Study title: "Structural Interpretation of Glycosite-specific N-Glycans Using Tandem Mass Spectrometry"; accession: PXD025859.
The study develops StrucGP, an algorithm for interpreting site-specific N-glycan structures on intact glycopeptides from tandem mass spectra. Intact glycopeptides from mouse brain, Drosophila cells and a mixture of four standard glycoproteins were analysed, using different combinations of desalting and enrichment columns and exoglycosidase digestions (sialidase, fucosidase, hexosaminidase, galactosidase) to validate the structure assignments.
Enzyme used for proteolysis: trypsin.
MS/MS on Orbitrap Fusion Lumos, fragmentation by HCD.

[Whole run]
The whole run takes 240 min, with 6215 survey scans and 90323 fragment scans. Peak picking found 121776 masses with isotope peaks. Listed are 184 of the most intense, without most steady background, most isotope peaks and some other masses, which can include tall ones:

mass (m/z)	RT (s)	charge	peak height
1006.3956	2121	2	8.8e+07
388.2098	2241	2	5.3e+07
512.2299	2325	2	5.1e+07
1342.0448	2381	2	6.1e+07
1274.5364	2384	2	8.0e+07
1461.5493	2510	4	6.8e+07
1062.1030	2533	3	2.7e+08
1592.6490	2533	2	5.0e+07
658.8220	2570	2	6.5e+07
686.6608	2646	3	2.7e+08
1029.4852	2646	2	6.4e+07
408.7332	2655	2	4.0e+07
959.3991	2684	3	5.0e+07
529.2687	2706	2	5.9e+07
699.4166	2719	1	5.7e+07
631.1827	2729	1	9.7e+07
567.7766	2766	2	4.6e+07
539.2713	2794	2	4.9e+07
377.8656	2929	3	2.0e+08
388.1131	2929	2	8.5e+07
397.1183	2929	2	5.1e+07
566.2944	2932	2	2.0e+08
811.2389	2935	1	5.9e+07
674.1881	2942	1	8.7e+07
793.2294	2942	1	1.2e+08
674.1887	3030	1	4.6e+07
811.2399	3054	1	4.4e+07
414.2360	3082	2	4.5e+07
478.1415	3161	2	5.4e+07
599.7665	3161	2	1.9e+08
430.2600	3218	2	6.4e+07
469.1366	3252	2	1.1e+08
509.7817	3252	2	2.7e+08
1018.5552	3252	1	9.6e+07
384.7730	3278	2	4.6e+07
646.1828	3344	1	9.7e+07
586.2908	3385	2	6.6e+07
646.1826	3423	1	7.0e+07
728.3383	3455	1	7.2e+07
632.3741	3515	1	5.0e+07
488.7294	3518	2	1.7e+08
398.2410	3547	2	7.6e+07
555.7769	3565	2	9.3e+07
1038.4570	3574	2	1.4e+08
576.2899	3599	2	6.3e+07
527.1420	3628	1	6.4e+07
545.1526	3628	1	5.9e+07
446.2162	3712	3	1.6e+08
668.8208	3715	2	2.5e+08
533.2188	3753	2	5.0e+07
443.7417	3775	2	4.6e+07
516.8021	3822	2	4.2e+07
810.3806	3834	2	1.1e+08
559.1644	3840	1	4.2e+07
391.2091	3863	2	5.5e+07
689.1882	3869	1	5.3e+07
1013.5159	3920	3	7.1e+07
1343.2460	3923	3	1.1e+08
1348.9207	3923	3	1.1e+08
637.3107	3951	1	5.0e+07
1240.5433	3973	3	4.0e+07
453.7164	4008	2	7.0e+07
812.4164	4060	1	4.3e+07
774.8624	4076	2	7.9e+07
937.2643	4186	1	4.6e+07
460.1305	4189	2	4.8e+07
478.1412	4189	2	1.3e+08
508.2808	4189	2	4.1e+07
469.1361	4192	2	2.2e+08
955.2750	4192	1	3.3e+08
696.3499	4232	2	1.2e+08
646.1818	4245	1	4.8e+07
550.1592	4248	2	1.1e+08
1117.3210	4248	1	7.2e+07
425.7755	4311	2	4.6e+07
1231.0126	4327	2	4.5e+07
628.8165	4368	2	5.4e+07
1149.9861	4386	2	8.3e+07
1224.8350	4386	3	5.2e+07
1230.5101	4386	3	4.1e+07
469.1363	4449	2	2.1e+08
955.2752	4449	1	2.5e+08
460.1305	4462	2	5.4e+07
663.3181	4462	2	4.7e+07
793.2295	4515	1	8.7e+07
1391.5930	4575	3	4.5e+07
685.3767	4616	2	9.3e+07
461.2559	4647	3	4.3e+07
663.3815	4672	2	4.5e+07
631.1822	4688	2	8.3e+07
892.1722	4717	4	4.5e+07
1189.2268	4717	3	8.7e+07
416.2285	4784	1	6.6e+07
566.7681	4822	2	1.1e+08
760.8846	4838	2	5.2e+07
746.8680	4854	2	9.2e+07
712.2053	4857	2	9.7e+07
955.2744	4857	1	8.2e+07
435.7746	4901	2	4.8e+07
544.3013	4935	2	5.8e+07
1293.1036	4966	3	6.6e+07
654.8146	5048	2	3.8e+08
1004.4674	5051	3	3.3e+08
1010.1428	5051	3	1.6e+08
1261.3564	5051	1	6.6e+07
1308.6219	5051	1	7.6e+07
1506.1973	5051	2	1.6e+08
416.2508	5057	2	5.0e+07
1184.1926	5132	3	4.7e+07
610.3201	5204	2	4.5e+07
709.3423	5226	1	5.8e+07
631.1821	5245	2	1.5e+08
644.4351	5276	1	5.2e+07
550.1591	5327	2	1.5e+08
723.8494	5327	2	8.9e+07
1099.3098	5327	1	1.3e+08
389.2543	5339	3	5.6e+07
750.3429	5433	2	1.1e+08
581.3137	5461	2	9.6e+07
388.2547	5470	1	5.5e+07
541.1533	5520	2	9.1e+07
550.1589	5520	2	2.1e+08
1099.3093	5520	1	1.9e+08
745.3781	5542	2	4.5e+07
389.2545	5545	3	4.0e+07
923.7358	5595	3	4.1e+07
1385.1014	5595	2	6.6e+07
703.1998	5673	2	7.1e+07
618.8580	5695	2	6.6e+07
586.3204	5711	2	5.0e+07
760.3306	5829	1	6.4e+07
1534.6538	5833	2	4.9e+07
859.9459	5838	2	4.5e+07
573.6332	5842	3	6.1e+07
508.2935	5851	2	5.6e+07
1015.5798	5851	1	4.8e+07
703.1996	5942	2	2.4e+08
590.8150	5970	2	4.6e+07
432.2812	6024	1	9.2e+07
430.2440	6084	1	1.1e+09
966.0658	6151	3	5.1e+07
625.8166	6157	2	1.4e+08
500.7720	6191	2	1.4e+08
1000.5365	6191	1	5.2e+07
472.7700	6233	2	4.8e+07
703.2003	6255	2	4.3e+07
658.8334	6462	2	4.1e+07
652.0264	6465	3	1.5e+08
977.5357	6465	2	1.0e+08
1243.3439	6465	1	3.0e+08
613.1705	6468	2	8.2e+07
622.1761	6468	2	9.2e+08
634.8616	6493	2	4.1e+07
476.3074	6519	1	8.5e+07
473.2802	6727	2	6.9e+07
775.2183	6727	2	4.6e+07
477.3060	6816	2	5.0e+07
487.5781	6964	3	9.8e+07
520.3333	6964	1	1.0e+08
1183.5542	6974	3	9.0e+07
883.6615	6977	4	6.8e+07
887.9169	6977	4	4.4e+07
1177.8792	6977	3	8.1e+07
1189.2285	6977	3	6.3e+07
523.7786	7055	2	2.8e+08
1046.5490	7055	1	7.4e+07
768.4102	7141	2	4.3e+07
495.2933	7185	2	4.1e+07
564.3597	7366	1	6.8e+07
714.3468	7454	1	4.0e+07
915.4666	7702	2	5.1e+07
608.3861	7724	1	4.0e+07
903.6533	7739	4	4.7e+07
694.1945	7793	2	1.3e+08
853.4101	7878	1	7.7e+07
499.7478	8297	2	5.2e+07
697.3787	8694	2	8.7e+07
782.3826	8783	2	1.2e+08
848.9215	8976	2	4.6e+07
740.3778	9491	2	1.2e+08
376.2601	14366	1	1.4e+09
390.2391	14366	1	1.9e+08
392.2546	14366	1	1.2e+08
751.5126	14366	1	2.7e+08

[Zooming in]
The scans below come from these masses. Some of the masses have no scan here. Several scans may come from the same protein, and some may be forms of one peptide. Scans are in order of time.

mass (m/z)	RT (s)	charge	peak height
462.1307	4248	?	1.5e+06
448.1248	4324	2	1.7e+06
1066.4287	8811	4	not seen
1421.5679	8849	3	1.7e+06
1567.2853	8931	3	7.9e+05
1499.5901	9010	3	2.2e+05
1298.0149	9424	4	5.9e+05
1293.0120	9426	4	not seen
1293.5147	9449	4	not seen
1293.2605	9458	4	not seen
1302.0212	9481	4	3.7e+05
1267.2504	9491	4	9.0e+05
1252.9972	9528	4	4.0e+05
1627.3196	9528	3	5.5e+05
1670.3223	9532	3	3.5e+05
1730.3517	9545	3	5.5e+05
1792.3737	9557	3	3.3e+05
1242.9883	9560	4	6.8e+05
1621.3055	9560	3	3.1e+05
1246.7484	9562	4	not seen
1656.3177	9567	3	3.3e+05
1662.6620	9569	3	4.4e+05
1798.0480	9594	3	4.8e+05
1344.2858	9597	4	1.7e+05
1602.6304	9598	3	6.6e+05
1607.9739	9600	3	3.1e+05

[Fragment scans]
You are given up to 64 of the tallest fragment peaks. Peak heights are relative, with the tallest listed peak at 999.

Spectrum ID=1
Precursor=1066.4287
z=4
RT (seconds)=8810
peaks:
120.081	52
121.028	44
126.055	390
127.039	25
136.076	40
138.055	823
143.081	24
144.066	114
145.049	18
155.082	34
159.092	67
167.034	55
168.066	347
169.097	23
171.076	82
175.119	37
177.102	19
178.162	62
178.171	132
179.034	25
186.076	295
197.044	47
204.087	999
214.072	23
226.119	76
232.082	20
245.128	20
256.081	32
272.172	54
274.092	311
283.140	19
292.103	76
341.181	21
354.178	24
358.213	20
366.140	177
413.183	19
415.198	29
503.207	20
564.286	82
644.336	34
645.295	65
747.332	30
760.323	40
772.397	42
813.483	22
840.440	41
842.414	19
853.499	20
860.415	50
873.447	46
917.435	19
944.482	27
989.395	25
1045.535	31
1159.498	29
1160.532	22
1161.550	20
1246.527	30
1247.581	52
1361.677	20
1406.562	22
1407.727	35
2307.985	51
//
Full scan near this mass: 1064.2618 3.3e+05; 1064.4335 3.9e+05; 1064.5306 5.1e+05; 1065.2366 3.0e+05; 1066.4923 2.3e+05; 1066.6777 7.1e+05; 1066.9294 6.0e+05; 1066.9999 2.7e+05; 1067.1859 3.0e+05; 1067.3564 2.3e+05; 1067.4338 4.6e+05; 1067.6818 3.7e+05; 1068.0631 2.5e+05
Marked peaks: no assignments
Peptide call: unknown

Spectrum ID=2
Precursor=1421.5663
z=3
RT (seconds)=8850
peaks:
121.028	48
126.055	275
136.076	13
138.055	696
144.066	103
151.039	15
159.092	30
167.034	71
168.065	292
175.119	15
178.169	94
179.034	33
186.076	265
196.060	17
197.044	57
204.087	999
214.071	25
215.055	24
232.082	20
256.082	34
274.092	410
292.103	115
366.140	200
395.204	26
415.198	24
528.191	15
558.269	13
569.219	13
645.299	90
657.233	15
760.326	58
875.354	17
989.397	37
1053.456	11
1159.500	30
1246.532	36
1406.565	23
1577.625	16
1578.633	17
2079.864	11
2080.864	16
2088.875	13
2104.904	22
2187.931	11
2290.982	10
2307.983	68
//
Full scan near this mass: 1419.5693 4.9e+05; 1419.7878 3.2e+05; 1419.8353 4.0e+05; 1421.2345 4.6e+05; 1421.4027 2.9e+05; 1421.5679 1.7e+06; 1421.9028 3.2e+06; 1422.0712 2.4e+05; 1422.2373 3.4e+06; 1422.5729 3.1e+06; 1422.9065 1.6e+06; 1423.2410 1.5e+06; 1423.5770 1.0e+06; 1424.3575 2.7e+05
Marked peaks: y1 +R (175.119); y3 +GY (395.204); y4 +Y (558.269); y5 +S (645.299); y6 +D (760.326); y7 +D (875.354); y8 +N (989.397); y10 +GL (1159.500); y11 +S (1246.532); y12 +C[Carbamidomethyl] (1406.565); y14 +GN (1577.625); b3 +LDW (415.198); oxonium HexNAc fragment (138.055); oxonium HexNAc fragment (144.066); oxonium HexNAc-2H2O (168.065); oxonium HexNAc-H2O (186.076); oxonium HexNAc (204.087); oxonium NeuAc-H2O (274.092); oxonium NeuAc (292.103); oxonium HexHexNAc (366.140); oxonium Hex2HexNAc (528.191); oxonium HexHexNAcNeuAc (657.233); Y0 (2104.904); Y1 (2307.983); immonium Y (136.076); immonium W (159.092); y14 iso1 (1578.633)
Peptide call: LDWLGN[Glycan:HexNAc6Hex4NeuAc1]C[Carbamidomethyl]SGLNDDSYGYR
ID confidence: fairly high, 90%
Other contenders: nothing close

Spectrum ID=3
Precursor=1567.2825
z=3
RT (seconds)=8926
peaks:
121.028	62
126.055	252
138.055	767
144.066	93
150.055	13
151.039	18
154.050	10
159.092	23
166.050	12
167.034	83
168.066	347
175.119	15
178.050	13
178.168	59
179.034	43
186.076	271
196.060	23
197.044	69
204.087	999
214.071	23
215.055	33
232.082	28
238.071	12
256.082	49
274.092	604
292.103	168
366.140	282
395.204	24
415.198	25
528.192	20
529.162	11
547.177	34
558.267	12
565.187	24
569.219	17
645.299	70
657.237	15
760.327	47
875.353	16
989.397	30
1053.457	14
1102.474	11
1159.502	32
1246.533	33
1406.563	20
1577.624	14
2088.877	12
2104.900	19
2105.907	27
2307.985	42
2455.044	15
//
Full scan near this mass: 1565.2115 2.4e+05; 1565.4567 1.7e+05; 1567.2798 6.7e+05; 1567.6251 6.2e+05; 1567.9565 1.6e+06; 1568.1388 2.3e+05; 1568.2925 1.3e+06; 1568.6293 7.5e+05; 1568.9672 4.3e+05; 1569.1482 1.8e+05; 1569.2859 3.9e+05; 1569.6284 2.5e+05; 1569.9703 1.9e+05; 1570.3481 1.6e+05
Marked peaks: y1 +R (175.119); y3 +GY (395.204); y4 +Y (558.267); y5 +S (645.299); y6 +D (760.327); y7 +D (875.353); y8 +N (989.397); y9 +L (1102.474); y10 +G (1159.502); y11 +S (1246.533); y12 +C[Carbamidomethyl] (1406.563); y14 +GN (1577.624); b3 +LDW (415.198); oxonium HexNAc fragment (138.055); oxonium HexNAc fragment (144.066); oxonium HexNAc-2H2O (168.066); oxonium HexNAc-H2O (186.076); oxonium HexNAc (204.087); oxonium NeuAc-H2O (274.092); oxonium NeuAc (292.103); oxonium HexHexNAc (366.140); oxonium Hex2HexNAc (528.192); oxonium HexHexNAcNeuAc (657.237); Y0 (2104.900); Y1 (2307.985); immonium W (159.092); Y0 iso1 (2105.907)
Peptide call: LDWLGNC[Carbamidomethyl]SGLNDDSYGYR carrying about 2595 Da of N-glycan of unsettled composition
ID confidence: fairly high, 90%
Other contenders: nothing close

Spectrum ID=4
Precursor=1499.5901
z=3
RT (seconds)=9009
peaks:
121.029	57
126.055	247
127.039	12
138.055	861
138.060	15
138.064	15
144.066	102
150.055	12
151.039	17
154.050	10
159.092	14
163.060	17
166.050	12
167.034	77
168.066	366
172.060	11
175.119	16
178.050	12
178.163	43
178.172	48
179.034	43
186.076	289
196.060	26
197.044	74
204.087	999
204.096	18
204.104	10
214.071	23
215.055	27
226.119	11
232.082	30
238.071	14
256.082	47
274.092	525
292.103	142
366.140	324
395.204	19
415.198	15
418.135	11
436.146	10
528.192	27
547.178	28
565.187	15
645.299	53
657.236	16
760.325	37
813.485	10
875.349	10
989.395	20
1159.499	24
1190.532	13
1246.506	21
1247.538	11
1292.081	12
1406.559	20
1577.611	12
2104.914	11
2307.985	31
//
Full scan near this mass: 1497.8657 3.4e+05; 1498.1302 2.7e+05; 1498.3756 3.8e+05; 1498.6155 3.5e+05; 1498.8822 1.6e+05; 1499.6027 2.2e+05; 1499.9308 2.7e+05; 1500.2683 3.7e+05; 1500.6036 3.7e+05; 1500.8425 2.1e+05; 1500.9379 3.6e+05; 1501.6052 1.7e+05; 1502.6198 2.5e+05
Marked peaks: y1 +R (175.119); y3 +GY (395.204); y5 +SY (645.299); y6 +D (760.325); y7 +D (875.349); y8 +N (989.395); y10 +GL (1159.499); y12 +C[Carbamidomethyl]S (1406.559); b3 +LDW (415.198); oxonium HexNAc fragment (138.055); oxonium HexNAc fragment (144.066); oxonium HexNAc-2H2O (168.066); oxonium HexNAc-H2O (186.076); oxonium HexNAc (204.087); oxonium NeuAc-H2O (274.092); oxonium NeuAc (292.103); oxonium HexHexNAc (366.140); oxonium Hex2HexNAc (528.192); oxonium HexHexNAcNeuAc (657.236); Y0 (2104.914); Y1 (2307.985); immonium W (159.092)
Peptide call: LDWLGNC[Carbamidomethyl]SGLNDDSYGYR plus an N-glycan near 2392 Da; its composition is open
ID confidence: fairly high, 90%
Other contenders: nothing close

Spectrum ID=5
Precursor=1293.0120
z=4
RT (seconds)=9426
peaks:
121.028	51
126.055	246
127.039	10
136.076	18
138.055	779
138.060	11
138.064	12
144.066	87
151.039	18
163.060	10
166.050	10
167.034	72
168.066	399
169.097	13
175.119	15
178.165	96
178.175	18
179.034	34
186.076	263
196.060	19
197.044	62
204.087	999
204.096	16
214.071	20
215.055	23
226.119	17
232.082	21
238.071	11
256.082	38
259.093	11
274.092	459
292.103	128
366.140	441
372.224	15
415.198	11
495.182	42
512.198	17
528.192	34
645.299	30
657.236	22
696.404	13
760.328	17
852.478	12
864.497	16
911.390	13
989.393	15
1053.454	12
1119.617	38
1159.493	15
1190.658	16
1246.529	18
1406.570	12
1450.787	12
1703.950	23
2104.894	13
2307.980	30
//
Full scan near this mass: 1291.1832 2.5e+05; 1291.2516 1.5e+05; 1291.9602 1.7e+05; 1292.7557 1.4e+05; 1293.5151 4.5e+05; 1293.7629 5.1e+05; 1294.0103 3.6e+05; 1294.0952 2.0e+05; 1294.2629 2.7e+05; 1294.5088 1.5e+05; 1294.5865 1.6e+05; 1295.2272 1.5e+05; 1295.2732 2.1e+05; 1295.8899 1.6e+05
Marked peaks: y1 +R (175.119); y5 (645.299); y6 +D (760.328); y8 +ND (989.393); y10 +GL (1159.493); y11 +S (1246.529); y12 +C[Carbamidomethyl] (1406.570); b3 +LDW (415.198); oxonium HexNAc fragment (138.055); oxonium HexNAc fragment (144.066); oxonium HexNAc-2H2O (168.066); oxonium HexNAc-H2O (186.076); oxonium HexNAc (204.087); oxonium NeuAc-H2O (274.092); oxonium NeuAc (292.103); oxonium HexHexNAc (366.140); oxonium Hex2HexNAc (528.192); oxonium HexHexNAcNeuAc (657.236); Y0 (2104.894); Y1 (2307.980); immonium Y (136.076)
Peptide call: LDWLGNC[Carbamidomethyl]SGLNDDSYGYR, glycosylated (about 3064 Da of glycan, composition uncertain)
ID confidence: fairly high, 90%
Other contenders: nothing close

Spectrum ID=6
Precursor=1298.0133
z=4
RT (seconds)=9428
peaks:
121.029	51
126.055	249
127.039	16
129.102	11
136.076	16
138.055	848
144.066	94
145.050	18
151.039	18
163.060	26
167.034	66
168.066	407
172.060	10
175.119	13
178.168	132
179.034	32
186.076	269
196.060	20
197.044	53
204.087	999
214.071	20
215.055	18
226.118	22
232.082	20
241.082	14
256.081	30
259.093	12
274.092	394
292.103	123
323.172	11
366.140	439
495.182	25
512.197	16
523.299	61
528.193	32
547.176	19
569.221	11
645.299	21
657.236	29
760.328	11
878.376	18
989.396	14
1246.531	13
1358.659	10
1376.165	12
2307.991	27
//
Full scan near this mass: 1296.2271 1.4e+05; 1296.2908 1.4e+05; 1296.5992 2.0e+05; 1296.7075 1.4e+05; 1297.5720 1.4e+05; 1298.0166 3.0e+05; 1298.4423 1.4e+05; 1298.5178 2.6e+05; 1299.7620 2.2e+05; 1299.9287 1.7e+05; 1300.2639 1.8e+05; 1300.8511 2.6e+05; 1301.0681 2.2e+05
Marked peaks: no assignments
Peptide call: none found

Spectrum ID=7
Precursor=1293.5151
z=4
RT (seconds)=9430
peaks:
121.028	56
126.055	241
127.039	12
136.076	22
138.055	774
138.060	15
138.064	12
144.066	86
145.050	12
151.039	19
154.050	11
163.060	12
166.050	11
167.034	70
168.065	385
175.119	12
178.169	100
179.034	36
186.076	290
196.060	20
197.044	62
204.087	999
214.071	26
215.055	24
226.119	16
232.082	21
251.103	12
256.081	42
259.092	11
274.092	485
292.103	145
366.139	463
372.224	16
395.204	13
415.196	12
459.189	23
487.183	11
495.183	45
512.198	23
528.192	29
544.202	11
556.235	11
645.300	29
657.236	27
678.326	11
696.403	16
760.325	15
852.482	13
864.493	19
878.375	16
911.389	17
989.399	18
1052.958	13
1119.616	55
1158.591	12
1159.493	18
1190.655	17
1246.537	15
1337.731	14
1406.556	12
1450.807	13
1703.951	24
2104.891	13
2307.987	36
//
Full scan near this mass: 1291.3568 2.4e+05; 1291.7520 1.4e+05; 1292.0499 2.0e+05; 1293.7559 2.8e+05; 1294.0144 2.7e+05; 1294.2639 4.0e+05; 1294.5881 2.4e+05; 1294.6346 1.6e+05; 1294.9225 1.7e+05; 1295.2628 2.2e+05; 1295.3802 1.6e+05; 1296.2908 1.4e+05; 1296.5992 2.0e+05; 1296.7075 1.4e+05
Marked peaks: y1 +R (175.119); y3 +GY (395.204); y5 +SY (645.300); y6 +D (760.325); y8 +ND (989.399); y10 +GL (1159.493); y11 +S (1246.537); y12 +C[Carbamidomethyl] (1406.556); b3 +LDW (415.196); oxonium HexNAc fragment (138.055); oxonium HexNAc fragment (144.066); oxonium HexNAc-2H2O (168.065); oxonium HexNAc-H2O (186.076); oxonium HexNAc (204.087); oxonium NeuAc-H2O (274.092); oxonium NeuAc (292.103); oxonium HexHexNAc (366.139); oxonium HexHexNAcFuc (512.198); oxonium Hex2HexNAc (528.192); oxonium HexHexNAcNeuAc (657.236); Y0(2+) (1052.958); Y0 (2104.891); Y1 (2307.987); internal-SY (251.103); immonium Y (136.076)
Peptide call: LDWLGNC[Carbamidomethyl]SGLNDDSYGYR with an N-glycan of about 3065 Da, composition not settled, taking the precursor as the M+1 isotope peak
ID confidence: fairly high, 90%
Other contenders: nothing close

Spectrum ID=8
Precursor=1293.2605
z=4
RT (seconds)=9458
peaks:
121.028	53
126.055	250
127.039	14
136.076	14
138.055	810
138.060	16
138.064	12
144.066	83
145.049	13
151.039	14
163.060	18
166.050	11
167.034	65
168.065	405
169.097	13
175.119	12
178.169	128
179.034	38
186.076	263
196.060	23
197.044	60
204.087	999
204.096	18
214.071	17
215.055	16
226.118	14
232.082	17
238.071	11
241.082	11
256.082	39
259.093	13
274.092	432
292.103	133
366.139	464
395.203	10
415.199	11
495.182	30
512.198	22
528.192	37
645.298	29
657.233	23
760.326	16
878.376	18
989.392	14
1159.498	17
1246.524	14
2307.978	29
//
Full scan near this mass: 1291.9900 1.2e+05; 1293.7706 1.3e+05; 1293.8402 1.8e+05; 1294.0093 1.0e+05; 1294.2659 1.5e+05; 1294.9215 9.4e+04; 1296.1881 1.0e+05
Marked peaks: no assignments
Peptide call: no peptide assigned

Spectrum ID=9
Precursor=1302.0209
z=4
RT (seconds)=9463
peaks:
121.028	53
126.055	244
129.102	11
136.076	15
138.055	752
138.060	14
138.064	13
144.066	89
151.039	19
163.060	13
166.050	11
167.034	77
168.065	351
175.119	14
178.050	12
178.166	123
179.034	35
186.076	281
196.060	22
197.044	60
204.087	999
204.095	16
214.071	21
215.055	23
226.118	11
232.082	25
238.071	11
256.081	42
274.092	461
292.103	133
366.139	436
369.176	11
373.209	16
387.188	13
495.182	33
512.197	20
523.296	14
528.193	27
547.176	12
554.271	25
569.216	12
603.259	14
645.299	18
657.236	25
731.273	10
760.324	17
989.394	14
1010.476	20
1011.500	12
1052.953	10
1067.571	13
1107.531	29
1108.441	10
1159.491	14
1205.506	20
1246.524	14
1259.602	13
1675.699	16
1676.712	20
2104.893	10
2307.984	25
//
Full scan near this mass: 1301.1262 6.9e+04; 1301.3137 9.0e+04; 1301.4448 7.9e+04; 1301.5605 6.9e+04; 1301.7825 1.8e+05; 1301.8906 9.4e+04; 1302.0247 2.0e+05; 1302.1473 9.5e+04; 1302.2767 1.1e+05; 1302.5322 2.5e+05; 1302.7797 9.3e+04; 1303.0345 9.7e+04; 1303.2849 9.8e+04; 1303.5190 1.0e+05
Marked peaks: y1 +R (175.119); y5 (645.299); y6 +D (760.324); y8 +ND (989.394); y10 +GL (1159.491); y11 +S (1246.524); oxonium HexNAc fragment (138.055); oxonium HexNAc fragment (144.066); oxonium HexNAc-2H2O (168.065); oxonium HexNAc-H2O (186.076); oxonium HexNAc (204.087); oxonium NeuAc-H2O (274.092); oxonium NeuAc (292.103); oxonium HexHexNAc (366.139); oxonium HexHexNAcFuc (512.197); oxonium Hex2HexNAc (528.193); oxonium HexHexNAcNeuAc (657.236); Y0(2+) (1052.953); Y0 (2104.893); Y1 (2307.984); immonium Y (136.076)
Peptide call: LDWLGNC[Carbamidomethyl]SGLNDDSYGYR, glycosylated (about 3098 Da of glycan, composition uncertain), taking the precursor as the M+2 isotope peak
ID confidence: fairly high, 90%
Other contenders: nothing close

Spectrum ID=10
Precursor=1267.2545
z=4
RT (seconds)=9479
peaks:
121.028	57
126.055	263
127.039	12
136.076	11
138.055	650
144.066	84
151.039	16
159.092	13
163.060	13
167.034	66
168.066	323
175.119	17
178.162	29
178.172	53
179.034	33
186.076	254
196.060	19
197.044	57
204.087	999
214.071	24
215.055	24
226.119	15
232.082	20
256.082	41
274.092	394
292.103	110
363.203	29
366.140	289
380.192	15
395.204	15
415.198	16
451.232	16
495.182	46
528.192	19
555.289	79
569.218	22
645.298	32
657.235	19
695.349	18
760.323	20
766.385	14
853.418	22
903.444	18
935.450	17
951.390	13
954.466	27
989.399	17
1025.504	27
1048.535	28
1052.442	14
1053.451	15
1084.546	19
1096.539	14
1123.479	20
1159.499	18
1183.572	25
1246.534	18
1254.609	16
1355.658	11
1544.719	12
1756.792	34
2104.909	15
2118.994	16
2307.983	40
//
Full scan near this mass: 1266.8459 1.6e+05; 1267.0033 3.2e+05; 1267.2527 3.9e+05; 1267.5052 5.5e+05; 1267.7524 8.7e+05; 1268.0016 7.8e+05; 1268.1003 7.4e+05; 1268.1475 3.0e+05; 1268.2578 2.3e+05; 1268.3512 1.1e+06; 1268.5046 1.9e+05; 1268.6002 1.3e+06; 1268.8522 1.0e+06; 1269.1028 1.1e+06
Marked peaks: y1 +R (175.119); y3 +GY (395.204); y5 +SY (645.298); y6 +D (760.323); y8 +ND (989.399); y10 +GL (1159.499); y11 +S (1246.534); b3 +LDW (415.198); oxonium HexNAc fragment (138.055); oxonium HexNAc fragment (144.066); oxonium HexNAc-2H2O (168.066); oxonium HexNAc-H2O (186.076); oxonium HexNAc (204.087); oxonium NeuAc-H2O (274.092); oxonium NeuAc (292.103); oxonium HexHexNAc (366.140); oxonium Hex2HexNAc (528.192); oxonium HexHexNAcNeuAc (657.235); Y0 (2104.909); Y1 (2307.983); immonium Y (136.076); immonium W (159.092)
Peptide call: LDWLGNC[Carbamidomethyl]SGLNDDSYGYR plus an N-glycan near 2961 Da; its composition is open
ID confidence: fairly high, 90%
Other contenders: nothing close

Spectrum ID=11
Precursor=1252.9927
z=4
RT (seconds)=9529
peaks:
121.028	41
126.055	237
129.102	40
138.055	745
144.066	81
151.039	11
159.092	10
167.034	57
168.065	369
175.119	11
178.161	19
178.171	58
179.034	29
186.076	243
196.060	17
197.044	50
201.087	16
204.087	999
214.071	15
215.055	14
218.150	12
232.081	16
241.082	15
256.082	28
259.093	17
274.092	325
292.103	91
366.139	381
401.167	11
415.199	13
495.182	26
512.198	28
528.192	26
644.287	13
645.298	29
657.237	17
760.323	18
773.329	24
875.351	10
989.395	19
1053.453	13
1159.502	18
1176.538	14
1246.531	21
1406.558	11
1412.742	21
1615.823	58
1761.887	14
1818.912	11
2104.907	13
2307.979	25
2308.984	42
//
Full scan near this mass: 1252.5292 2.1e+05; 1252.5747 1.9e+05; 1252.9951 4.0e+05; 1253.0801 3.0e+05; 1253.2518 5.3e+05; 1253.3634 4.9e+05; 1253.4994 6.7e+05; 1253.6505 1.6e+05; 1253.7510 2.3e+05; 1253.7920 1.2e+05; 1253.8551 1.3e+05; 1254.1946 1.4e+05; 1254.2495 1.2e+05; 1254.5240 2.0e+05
Marked peaks: y1 +R (175.119); y5 (645.298); y6 +D (760.323); y7 +D (875.351); y8 +N (989.395); y10 +GL (1159.502); y11 +S (1246.531); y12 +C[Carbamidomethyl] (1406.558); b3 +LDW (415.199); oxonium HexNAc fragment (138.055); oxonium HexNAc fragment (144.066); oxonium HexNAc-2H2O (168.065); oxonium HexNAc-H2O (186.076); oxonium HexNAc (204.087); oxonium NeuAc-H2O (274.092); oxonium NeuAc (292.103); oxonium HexHexNAc (366.139); oxonium HexHexNAcFuc (512.198); oxonium Hex2HexNAc (528.192); oxonium HexHexNAcNeuAc (657.237); Y0 (2104.907); Y1 (2307.979); immonium W (159.092); Y1 iso1 (2308.984)
Peptide call: LDWLGNC[Carbamidomethyl]SGLNDDSYGYR with an N-glycan of about 2903 Da, composition not settled, taking the precursor as the M+1 isotope peak
ID confidence: fairly high, 90%
Other contenders: nothing close

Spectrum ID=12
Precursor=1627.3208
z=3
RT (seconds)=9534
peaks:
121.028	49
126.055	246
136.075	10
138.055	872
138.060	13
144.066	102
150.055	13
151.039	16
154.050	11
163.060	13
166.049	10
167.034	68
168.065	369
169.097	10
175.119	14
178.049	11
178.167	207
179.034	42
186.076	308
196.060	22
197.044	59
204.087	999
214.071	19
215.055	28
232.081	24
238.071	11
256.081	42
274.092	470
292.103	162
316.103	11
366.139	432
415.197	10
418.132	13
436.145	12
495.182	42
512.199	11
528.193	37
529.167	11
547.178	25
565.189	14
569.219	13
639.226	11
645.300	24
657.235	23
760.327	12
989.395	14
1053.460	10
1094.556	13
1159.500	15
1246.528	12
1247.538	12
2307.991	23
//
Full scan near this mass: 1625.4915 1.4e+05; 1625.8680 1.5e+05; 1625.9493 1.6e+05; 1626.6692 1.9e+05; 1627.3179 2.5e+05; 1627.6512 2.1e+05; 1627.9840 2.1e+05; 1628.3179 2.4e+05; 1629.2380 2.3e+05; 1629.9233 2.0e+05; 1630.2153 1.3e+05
Marked peaks: no assignments
Peptide call: unknown

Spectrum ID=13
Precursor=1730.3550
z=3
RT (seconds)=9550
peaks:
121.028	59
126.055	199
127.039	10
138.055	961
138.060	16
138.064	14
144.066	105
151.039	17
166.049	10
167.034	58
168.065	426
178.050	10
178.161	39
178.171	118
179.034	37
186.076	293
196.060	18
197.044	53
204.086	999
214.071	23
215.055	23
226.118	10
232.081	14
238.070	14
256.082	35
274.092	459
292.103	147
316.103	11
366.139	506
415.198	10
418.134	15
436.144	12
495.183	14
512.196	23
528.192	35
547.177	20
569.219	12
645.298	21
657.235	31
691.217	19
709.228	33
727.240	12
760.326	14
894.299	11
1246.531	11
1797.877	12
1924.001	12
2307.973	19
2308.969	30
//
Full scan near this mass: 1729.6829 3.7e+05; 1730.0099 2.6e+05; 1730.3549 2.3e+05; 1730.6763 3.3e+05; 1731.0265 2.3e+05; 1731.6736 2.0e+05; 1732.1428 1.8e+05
Marked peaks: no assignments
Peptide call: not identified

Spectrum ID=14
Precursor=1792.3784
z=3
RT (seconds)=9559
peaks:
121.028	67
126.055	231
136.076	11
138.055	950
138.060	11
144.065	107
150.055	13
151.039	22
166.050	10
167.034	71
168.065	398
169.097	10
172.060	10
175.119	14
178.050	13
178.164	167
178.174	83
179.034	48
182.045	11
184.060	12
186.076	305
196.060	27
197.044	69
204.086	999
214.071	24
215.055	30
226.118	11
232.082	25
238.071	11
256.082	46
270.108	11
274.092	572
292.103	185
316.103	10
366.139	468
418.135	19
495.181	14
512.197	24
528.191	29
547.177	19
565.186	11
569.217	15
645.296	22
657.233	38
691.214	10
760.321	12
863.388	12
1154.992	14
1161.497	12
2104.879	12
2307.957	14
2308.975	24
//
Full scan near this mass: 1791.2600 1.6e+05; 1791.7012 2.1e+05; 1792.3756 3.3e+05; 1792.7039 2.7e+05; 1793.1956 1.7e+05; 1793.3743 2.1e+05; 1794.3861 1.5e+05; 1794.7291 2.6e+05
Marked peaks: no assignments
Peptide call: unidentified

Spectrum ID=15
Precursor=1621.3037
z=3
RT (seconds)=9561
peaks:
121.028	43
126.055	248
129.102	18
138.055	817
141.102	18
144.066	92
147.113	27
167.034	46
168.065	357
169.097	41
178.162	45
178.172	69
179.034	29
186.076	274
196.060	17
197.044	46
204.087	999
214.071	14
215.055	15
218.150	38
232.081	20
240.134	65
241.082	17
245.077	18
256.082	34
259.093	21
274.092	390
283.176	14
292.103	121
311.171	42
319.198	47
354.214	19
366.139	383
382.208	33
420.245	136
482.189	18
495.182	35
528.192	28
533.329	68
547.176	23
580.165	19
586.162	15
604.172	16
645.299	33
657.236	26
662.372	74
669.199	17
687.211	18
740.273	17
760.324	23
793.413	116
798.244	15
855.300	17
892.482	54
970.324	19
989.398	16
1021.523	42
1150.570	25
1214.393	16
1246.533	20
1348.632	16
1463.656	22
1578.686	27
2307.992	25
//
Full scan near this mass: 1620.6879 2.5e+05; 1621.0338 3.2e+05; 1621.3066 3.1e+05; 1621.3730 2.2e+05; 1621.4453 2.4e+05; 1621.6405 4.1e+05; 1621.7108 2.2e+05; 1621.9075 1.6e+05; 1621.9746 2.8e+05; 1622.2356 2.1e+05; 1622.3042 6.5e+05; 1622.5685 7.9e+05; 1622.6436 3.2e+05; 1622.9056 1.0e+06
Marked peaks: no assignments
Peptide call: unknown

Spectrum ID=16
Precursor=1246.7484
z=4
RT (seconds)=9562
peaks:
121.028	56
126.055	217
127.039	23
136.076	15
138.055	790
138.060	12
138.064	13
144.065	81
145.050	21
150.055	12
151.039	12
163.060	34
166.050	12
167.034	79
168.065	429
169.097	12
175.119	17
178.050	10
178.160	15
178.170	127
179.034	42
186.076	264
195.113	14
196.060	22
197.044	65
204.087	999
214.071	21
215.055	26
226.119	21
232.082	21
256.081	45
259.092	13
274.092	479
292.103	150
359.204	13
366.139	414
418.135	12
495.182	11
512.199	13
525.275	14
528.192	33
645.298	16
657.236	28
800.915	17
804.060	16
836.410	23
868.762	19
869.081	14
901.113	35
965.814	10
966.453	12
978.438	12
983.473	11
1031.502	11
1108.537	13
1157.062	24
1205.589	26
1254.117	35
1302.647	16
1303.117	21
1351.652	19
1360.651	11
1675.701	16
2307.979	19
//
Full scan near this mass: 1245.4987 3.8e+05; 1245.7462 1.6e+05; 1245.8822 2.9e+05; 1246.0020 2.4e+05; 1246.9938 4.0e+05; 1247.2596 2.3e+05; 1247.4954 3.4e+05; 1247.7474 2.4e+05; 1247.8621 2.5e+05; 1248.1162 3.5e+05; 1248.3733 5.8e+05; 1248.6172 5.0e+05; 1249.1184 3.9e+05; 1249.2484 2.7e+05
Marked peaks: no assignments
Peptide call: none found

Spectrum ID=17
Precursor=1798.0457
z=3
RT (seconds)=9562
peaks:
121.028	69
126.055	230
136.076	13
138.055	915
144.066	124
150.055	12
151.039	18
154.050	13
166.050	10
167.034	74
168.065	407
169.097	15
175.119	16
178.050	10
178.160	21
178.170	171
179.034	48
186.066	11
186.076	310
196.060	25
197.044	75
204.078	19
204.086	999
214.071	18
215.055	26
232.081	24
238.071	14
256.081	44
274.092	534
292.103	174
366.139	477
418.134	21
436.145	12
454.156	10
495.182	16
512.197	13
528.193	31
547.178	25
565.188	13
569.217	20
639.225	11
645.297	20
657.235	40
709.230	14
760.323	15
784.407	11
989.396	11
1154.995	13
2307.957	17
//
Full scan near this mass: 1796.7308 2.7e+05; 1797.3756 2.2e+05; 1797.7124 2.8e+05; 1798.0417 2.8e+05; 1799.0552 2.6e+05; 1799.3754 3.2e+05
Marked peaks: no assignments
Peptide call: no reliable match

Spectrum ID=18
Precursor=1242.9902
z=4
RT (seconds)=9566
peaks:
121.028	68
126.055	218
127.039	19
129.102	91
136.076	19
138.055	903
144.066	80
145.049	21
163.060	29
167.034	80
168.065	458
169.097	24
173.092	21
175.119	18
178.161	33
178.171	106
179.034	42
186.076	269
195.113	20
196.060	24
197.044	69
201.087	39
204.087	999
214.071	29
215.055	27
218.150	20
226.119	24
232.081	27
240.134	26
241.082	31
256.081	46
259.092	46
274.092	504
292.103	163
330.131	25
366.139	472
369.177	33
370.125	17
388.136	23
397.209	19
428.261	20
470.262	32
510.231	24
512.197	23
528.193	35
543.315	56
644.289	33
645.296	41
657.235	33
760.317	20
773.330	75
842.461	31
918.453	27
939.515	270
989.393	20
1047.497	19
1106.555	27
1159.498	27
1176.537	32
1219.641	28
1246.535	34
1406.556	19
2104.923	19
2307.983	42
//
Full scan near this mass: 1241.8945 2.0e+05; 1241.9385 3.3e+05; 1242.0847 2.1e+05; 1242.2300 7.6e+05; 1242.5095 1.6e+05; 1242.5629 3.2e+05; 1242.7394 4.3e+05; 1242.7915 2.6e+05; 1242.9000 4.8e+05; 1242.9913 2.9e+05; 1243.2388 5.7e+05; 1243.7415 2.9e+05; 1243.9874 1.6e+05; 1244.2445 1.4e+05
Marked peaks: y1 +R (175.119); y5 (645.296); y6 +D (760.317); y8 +ND (989.393); y10 +GL (1159.498); y11 +S (1246.535); y12 +C[Carbamidomethyl] (1406.556); oxonium HexNAc fragment (138.055); oxonium HexNAc fragment (144.066); oxonium HexNAc-2H2O (168.065); oxonium HexNAc-H2O (186.076); oxonium HexNAc (204.087); oxonium HexHexNAc (366.139); oxonium HexHexNAcFuc (512.197); oxonium Hex2HexNAc (528.193); Y0 (2104.923); Y1 (2307.983); immonium Y (136.076)
Peptide call: LDWLGNC[Carbamidomethyl]SGLNDDSYGYR carrying about 2864 Da of N-glycan of unsettled composition
ID confidence: fairly high, 90%
Other contenders: nothing close

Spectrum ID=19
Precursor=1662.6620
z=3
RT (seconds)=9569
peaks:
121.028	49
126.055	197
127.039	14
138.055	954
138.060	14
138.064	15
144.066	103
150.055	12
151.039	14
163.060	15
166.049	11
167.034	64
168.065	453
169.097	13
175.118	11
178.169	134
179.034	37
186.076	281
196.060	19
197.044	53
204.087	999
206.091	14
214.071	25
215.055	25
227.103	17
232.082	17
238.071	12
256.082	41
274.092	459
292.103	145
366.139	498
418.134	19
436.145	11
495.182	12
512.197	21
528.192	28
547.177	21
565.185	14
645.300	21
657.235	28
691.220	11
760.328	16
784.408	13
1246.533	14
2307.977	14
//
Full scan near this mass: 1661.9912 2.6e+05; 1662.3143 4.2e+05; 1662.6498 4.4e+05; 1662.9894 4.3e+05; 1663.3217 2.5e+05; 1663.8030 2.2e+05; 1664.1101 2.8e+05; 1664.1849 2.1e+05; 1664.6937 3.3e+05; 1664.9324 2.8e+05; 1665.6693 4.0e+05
Marked peaks: no assignments
Peptide call: unassigned

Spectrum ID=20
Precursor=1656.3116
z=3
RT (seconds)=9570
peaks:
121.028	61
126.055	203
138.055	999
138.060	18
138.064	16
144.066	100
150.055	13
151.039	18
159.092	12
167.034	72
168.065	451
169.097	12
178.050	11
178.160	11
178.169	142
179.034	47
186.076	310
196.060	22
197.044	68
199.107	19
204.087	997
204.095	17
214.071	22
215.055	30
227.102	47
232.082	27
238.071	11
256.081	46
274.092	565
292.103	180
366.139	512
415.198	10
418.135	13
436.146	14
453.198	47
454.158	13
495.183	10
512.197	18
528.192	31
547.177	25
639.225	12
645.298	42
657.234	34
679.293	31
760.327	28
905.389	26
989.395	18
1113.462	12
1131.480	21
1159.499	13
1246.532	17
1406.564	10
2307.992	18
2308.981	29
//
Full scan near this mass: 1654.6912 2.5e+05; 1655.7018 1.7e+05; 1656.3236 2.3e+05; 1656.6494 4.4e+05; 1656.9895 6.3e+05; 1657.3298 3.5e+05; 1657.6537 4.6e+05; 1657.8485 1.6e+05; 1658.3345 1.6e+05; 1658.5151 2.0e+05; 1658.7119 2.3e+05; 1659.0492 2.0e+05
Marked peaks: no assignments
Peptide call: unassigned

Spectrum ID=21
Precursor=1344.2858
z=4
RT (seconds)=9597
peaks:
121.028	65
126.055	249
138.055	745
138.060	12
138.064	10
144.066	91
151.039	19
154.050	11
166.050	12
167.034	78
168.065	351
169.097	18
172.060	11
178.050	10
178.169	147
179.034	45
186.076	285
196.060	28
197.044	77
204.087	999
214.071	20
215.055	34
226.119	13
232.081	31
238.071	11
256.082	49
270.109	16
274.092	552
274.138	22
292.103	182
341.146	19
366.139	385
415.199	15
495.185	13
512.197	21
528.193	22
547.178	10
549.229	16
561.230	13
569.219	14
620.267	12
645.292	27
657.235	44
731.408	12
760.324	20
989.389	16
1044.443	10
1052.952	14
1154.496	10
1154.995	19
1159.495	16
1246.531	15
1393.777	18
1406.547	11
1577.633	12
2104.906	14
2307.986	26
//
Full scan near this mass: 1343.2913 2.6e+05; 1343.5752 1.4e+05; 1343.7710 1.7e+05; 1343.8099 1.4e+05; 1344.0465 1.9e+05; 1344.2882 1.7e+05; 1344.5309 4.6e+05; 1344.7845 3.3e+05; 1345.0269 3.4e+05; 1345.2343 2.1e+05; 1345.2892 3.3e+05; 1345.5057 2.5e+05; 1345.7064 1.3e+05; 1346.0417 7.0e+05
Marked peaks: y5 (645.292); y6 +D (760.324); y8 +ND (989.389); y10 +GL (1159.495); y11 +S (1246.531); y12 +C[Carbamidomethyl] (1406.547); y14 +GN (1577.633); b3 +LDW (415.199); oxonium HexNAc fragment (138.055); oxonium HexNAc fragment (144.066); oxonium HexNAc-2H2O (168.065); oxonium HexNAc-H2O (186.076); oxonium HexNAc (204.087); oxonium NeuAc-H2O (274.092); oxonium NeuAc (292.103); oxonium HexHexNAc (366.139); oxonium HexHexNAcFuc (512.197); oxonium Hex2HexNAc (528.193); oxonium HexHexNAcNeuAc (657.235); Y0(2+) (1052.952); Y1(2+) (1154.496); Y0 (2104.906); Y1 (2307.986); Y1(2+) iso1 (1154.995)
Peptide call: LDWLGNC[Carbamidomethyl]SGLNDDSYGYR, glycosylated (about 3268 Da of glycan, composition uncertain), taking the precursor as the M+1 isotope peak
ID confidence: fairly high, 90%
Other contenders: nothing close

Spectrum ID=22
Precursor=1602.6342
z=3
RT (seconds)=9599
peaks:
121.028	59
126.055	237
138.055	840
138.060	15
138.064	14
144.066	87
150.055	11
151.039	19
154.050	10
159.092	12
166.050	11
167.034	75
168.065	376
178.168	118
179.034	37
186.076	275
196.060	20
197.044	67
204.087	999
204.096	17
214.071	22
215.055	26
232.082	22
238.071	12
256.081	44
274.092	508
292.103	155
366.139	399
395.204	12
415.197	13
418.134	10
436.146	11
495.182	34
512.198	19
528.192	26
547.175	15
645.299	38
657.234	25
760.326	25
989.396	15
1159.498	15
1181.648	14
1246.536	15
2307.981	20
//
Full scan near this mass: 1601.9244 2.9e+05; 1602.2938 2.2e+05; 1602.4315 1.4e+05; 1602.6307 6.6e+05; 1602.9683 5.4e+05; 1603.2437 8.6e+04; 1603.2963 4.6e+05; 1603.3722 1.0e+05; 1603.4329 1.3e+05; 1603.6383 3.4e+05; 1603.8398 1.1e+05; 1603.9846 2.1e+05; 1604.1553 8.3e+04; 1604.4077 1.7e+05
Marked peaks: no assignments
Peptide call: no reliable match

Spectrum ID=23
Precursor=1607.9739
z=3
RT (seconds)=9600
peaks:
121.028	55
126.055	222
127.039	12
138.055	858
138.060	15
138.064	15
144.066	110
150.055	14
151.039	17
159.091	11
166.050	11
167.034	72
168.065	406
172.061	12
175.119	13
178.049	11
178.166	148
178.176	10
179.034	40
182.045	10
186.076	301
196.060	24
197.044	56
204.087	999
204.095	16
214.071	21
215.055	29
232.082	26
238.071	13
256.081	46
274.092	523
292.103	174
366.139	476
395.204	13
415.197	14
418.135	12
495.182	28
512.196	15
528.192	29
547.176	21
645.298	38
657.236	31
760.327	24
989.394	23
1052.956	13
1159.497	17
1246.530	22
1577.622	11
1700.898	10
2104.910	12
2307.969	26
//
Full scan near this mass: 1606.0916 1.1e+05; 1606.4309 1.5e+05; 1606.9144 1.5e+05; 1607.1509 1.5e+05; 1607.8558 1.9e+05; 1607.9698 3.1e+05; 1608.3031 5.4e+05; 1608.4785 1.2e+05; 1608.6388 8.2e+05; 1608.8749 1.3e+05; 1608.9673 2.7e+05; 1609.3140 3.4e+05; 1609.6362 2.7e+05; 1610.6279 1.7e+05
Marked peaks: y1 +R (175.119); y3 +GY (395.204); y5 +SY (645.298); y6 +D (760.327); y8 +ND (989.394); y10 +GL (1159.497); y11 +S (1246.530); y14 +GNC[Carbamidomethyl] (1577.622); b3 +LDW (415.197); oxonium HexNAc fragment (138.055); oxonium HexNAc fragment (144.066); oxonium HexNAc-2H2O (168.065); oxonium HexNAc-H2O (186.076); oxonium HexNAc (204.087); oxonium NeuAc-H2O (274.092); oxonium NeuAc (292.103); oxonium HexHexNAc (366.139); oxonium HexHexNAcFuc (512.196); oxonium Hex2HexNAc (528.192); oxonium HexHexNAcNeuAc (657.236); Y0(2+) (1052.956); Y0 (2104.910); Y1 (2307.969); immonium W (159.091)
Peptide call: LDWLGNC[Carbamidomethyl]SGLNDDSYGYR carrying about 2717 Da of N-glycan of unsettled composition
ID confidence: fairly high, 90%
Other contenders: nothing close

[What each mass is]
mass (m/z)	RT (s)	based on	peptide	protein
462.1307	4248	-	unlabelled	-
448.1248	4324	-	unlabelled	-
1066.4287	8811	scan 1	unlabelled	-
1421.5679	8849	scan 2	LDWLGN[Glycan:HexNAc6Hex4NeuAc1]C[Carbamidomethyl]SGLNDDSYGYR	Atp1b1
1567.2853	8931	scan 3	LDWLGNC[Carbamidomethyl]SGLNDDSYGYR with an N-glycan of about 2595 Da, composition not settled	Atp1b1
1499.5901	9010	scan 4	LDWLGNC[Carbamidomethyl]SGLNDDSYGYR, glycosylated (about 2392 Da of glycan, composition uncertain)	Atp1b1
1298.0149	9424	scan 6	unlabelled	-
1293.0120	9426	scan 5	LDWLGNC[Carbamidomethyl]SGLNDDSYGYR with an N-glycan of about 3064 Da, composition not settled	Atp1b1
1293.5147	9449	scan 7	LDWLGNC[Carbamidomethyl]SGLNDDSYGYR, glycosylated (about 3065 Da of glycan, composition uncertain), taking the precursor as the M+1 isotope peak	Atp1b1
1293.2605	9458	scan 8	unlabelled	-
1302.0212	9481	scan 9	LDWLGNC[Carbamidomethyl]SGLNDDSYGYR carrying about 3098 Da of N-glycan of unsettled composition, taking the precursor as the M+2 isotope peak	Atp1b1
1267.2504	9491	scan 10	LDWLGNC[Carbamidomethyl]SGLNDDSYGYR with an N-glycan of about 2961 Da, composition not settled	Atp1b1
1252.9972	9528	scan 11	LDWLGNC[Carbamidomethyl]SGLNDDSYGYR, glycosylated (about 2903 Da of glycan, composition uncertain), taking the precursor as the M+1 isotope peak	Atp1b1
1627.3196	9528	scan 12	unlabelled	-
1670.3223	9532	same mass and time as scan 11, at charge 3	LDWLGNC[Carbamidomethyl]SGLNDDSYGYR, glycosylated (about 2903 Da of glycan, composition uncertain), taking the precursor as the M+1 isotope peak	Atp1b1
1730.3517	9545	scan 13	unlabelled	-
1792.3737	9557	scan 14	unlabelled	-
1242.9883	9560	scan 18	LDWLGNC[Carbamidomethyl]SGLNDDSYGYR with an N-glycan of about 2864 Da, composition not settled	Atp1b1
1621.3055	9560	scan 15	unlabelled	-
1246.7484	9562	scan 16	unlabelled	-
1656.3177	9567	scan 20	unlabelled	-
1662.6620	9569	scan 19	unlabelled	-
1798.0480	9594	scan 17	unlabelled	-
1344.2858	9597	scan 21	LDWLGNC[Carbamidomethyl]SGLNDDSYGYR plus an N-glycan near 3268 Da; its composition is open, taking the precursor as the M+1 isotope peak	Atp1b1
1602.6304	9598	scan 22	unlabelled	-
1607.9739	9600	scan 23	LDWLGNC[Carbamidomethyl]SGLNDDSYGYR with an N-glycan of about 2717 Da, composition not settled	Atp1b1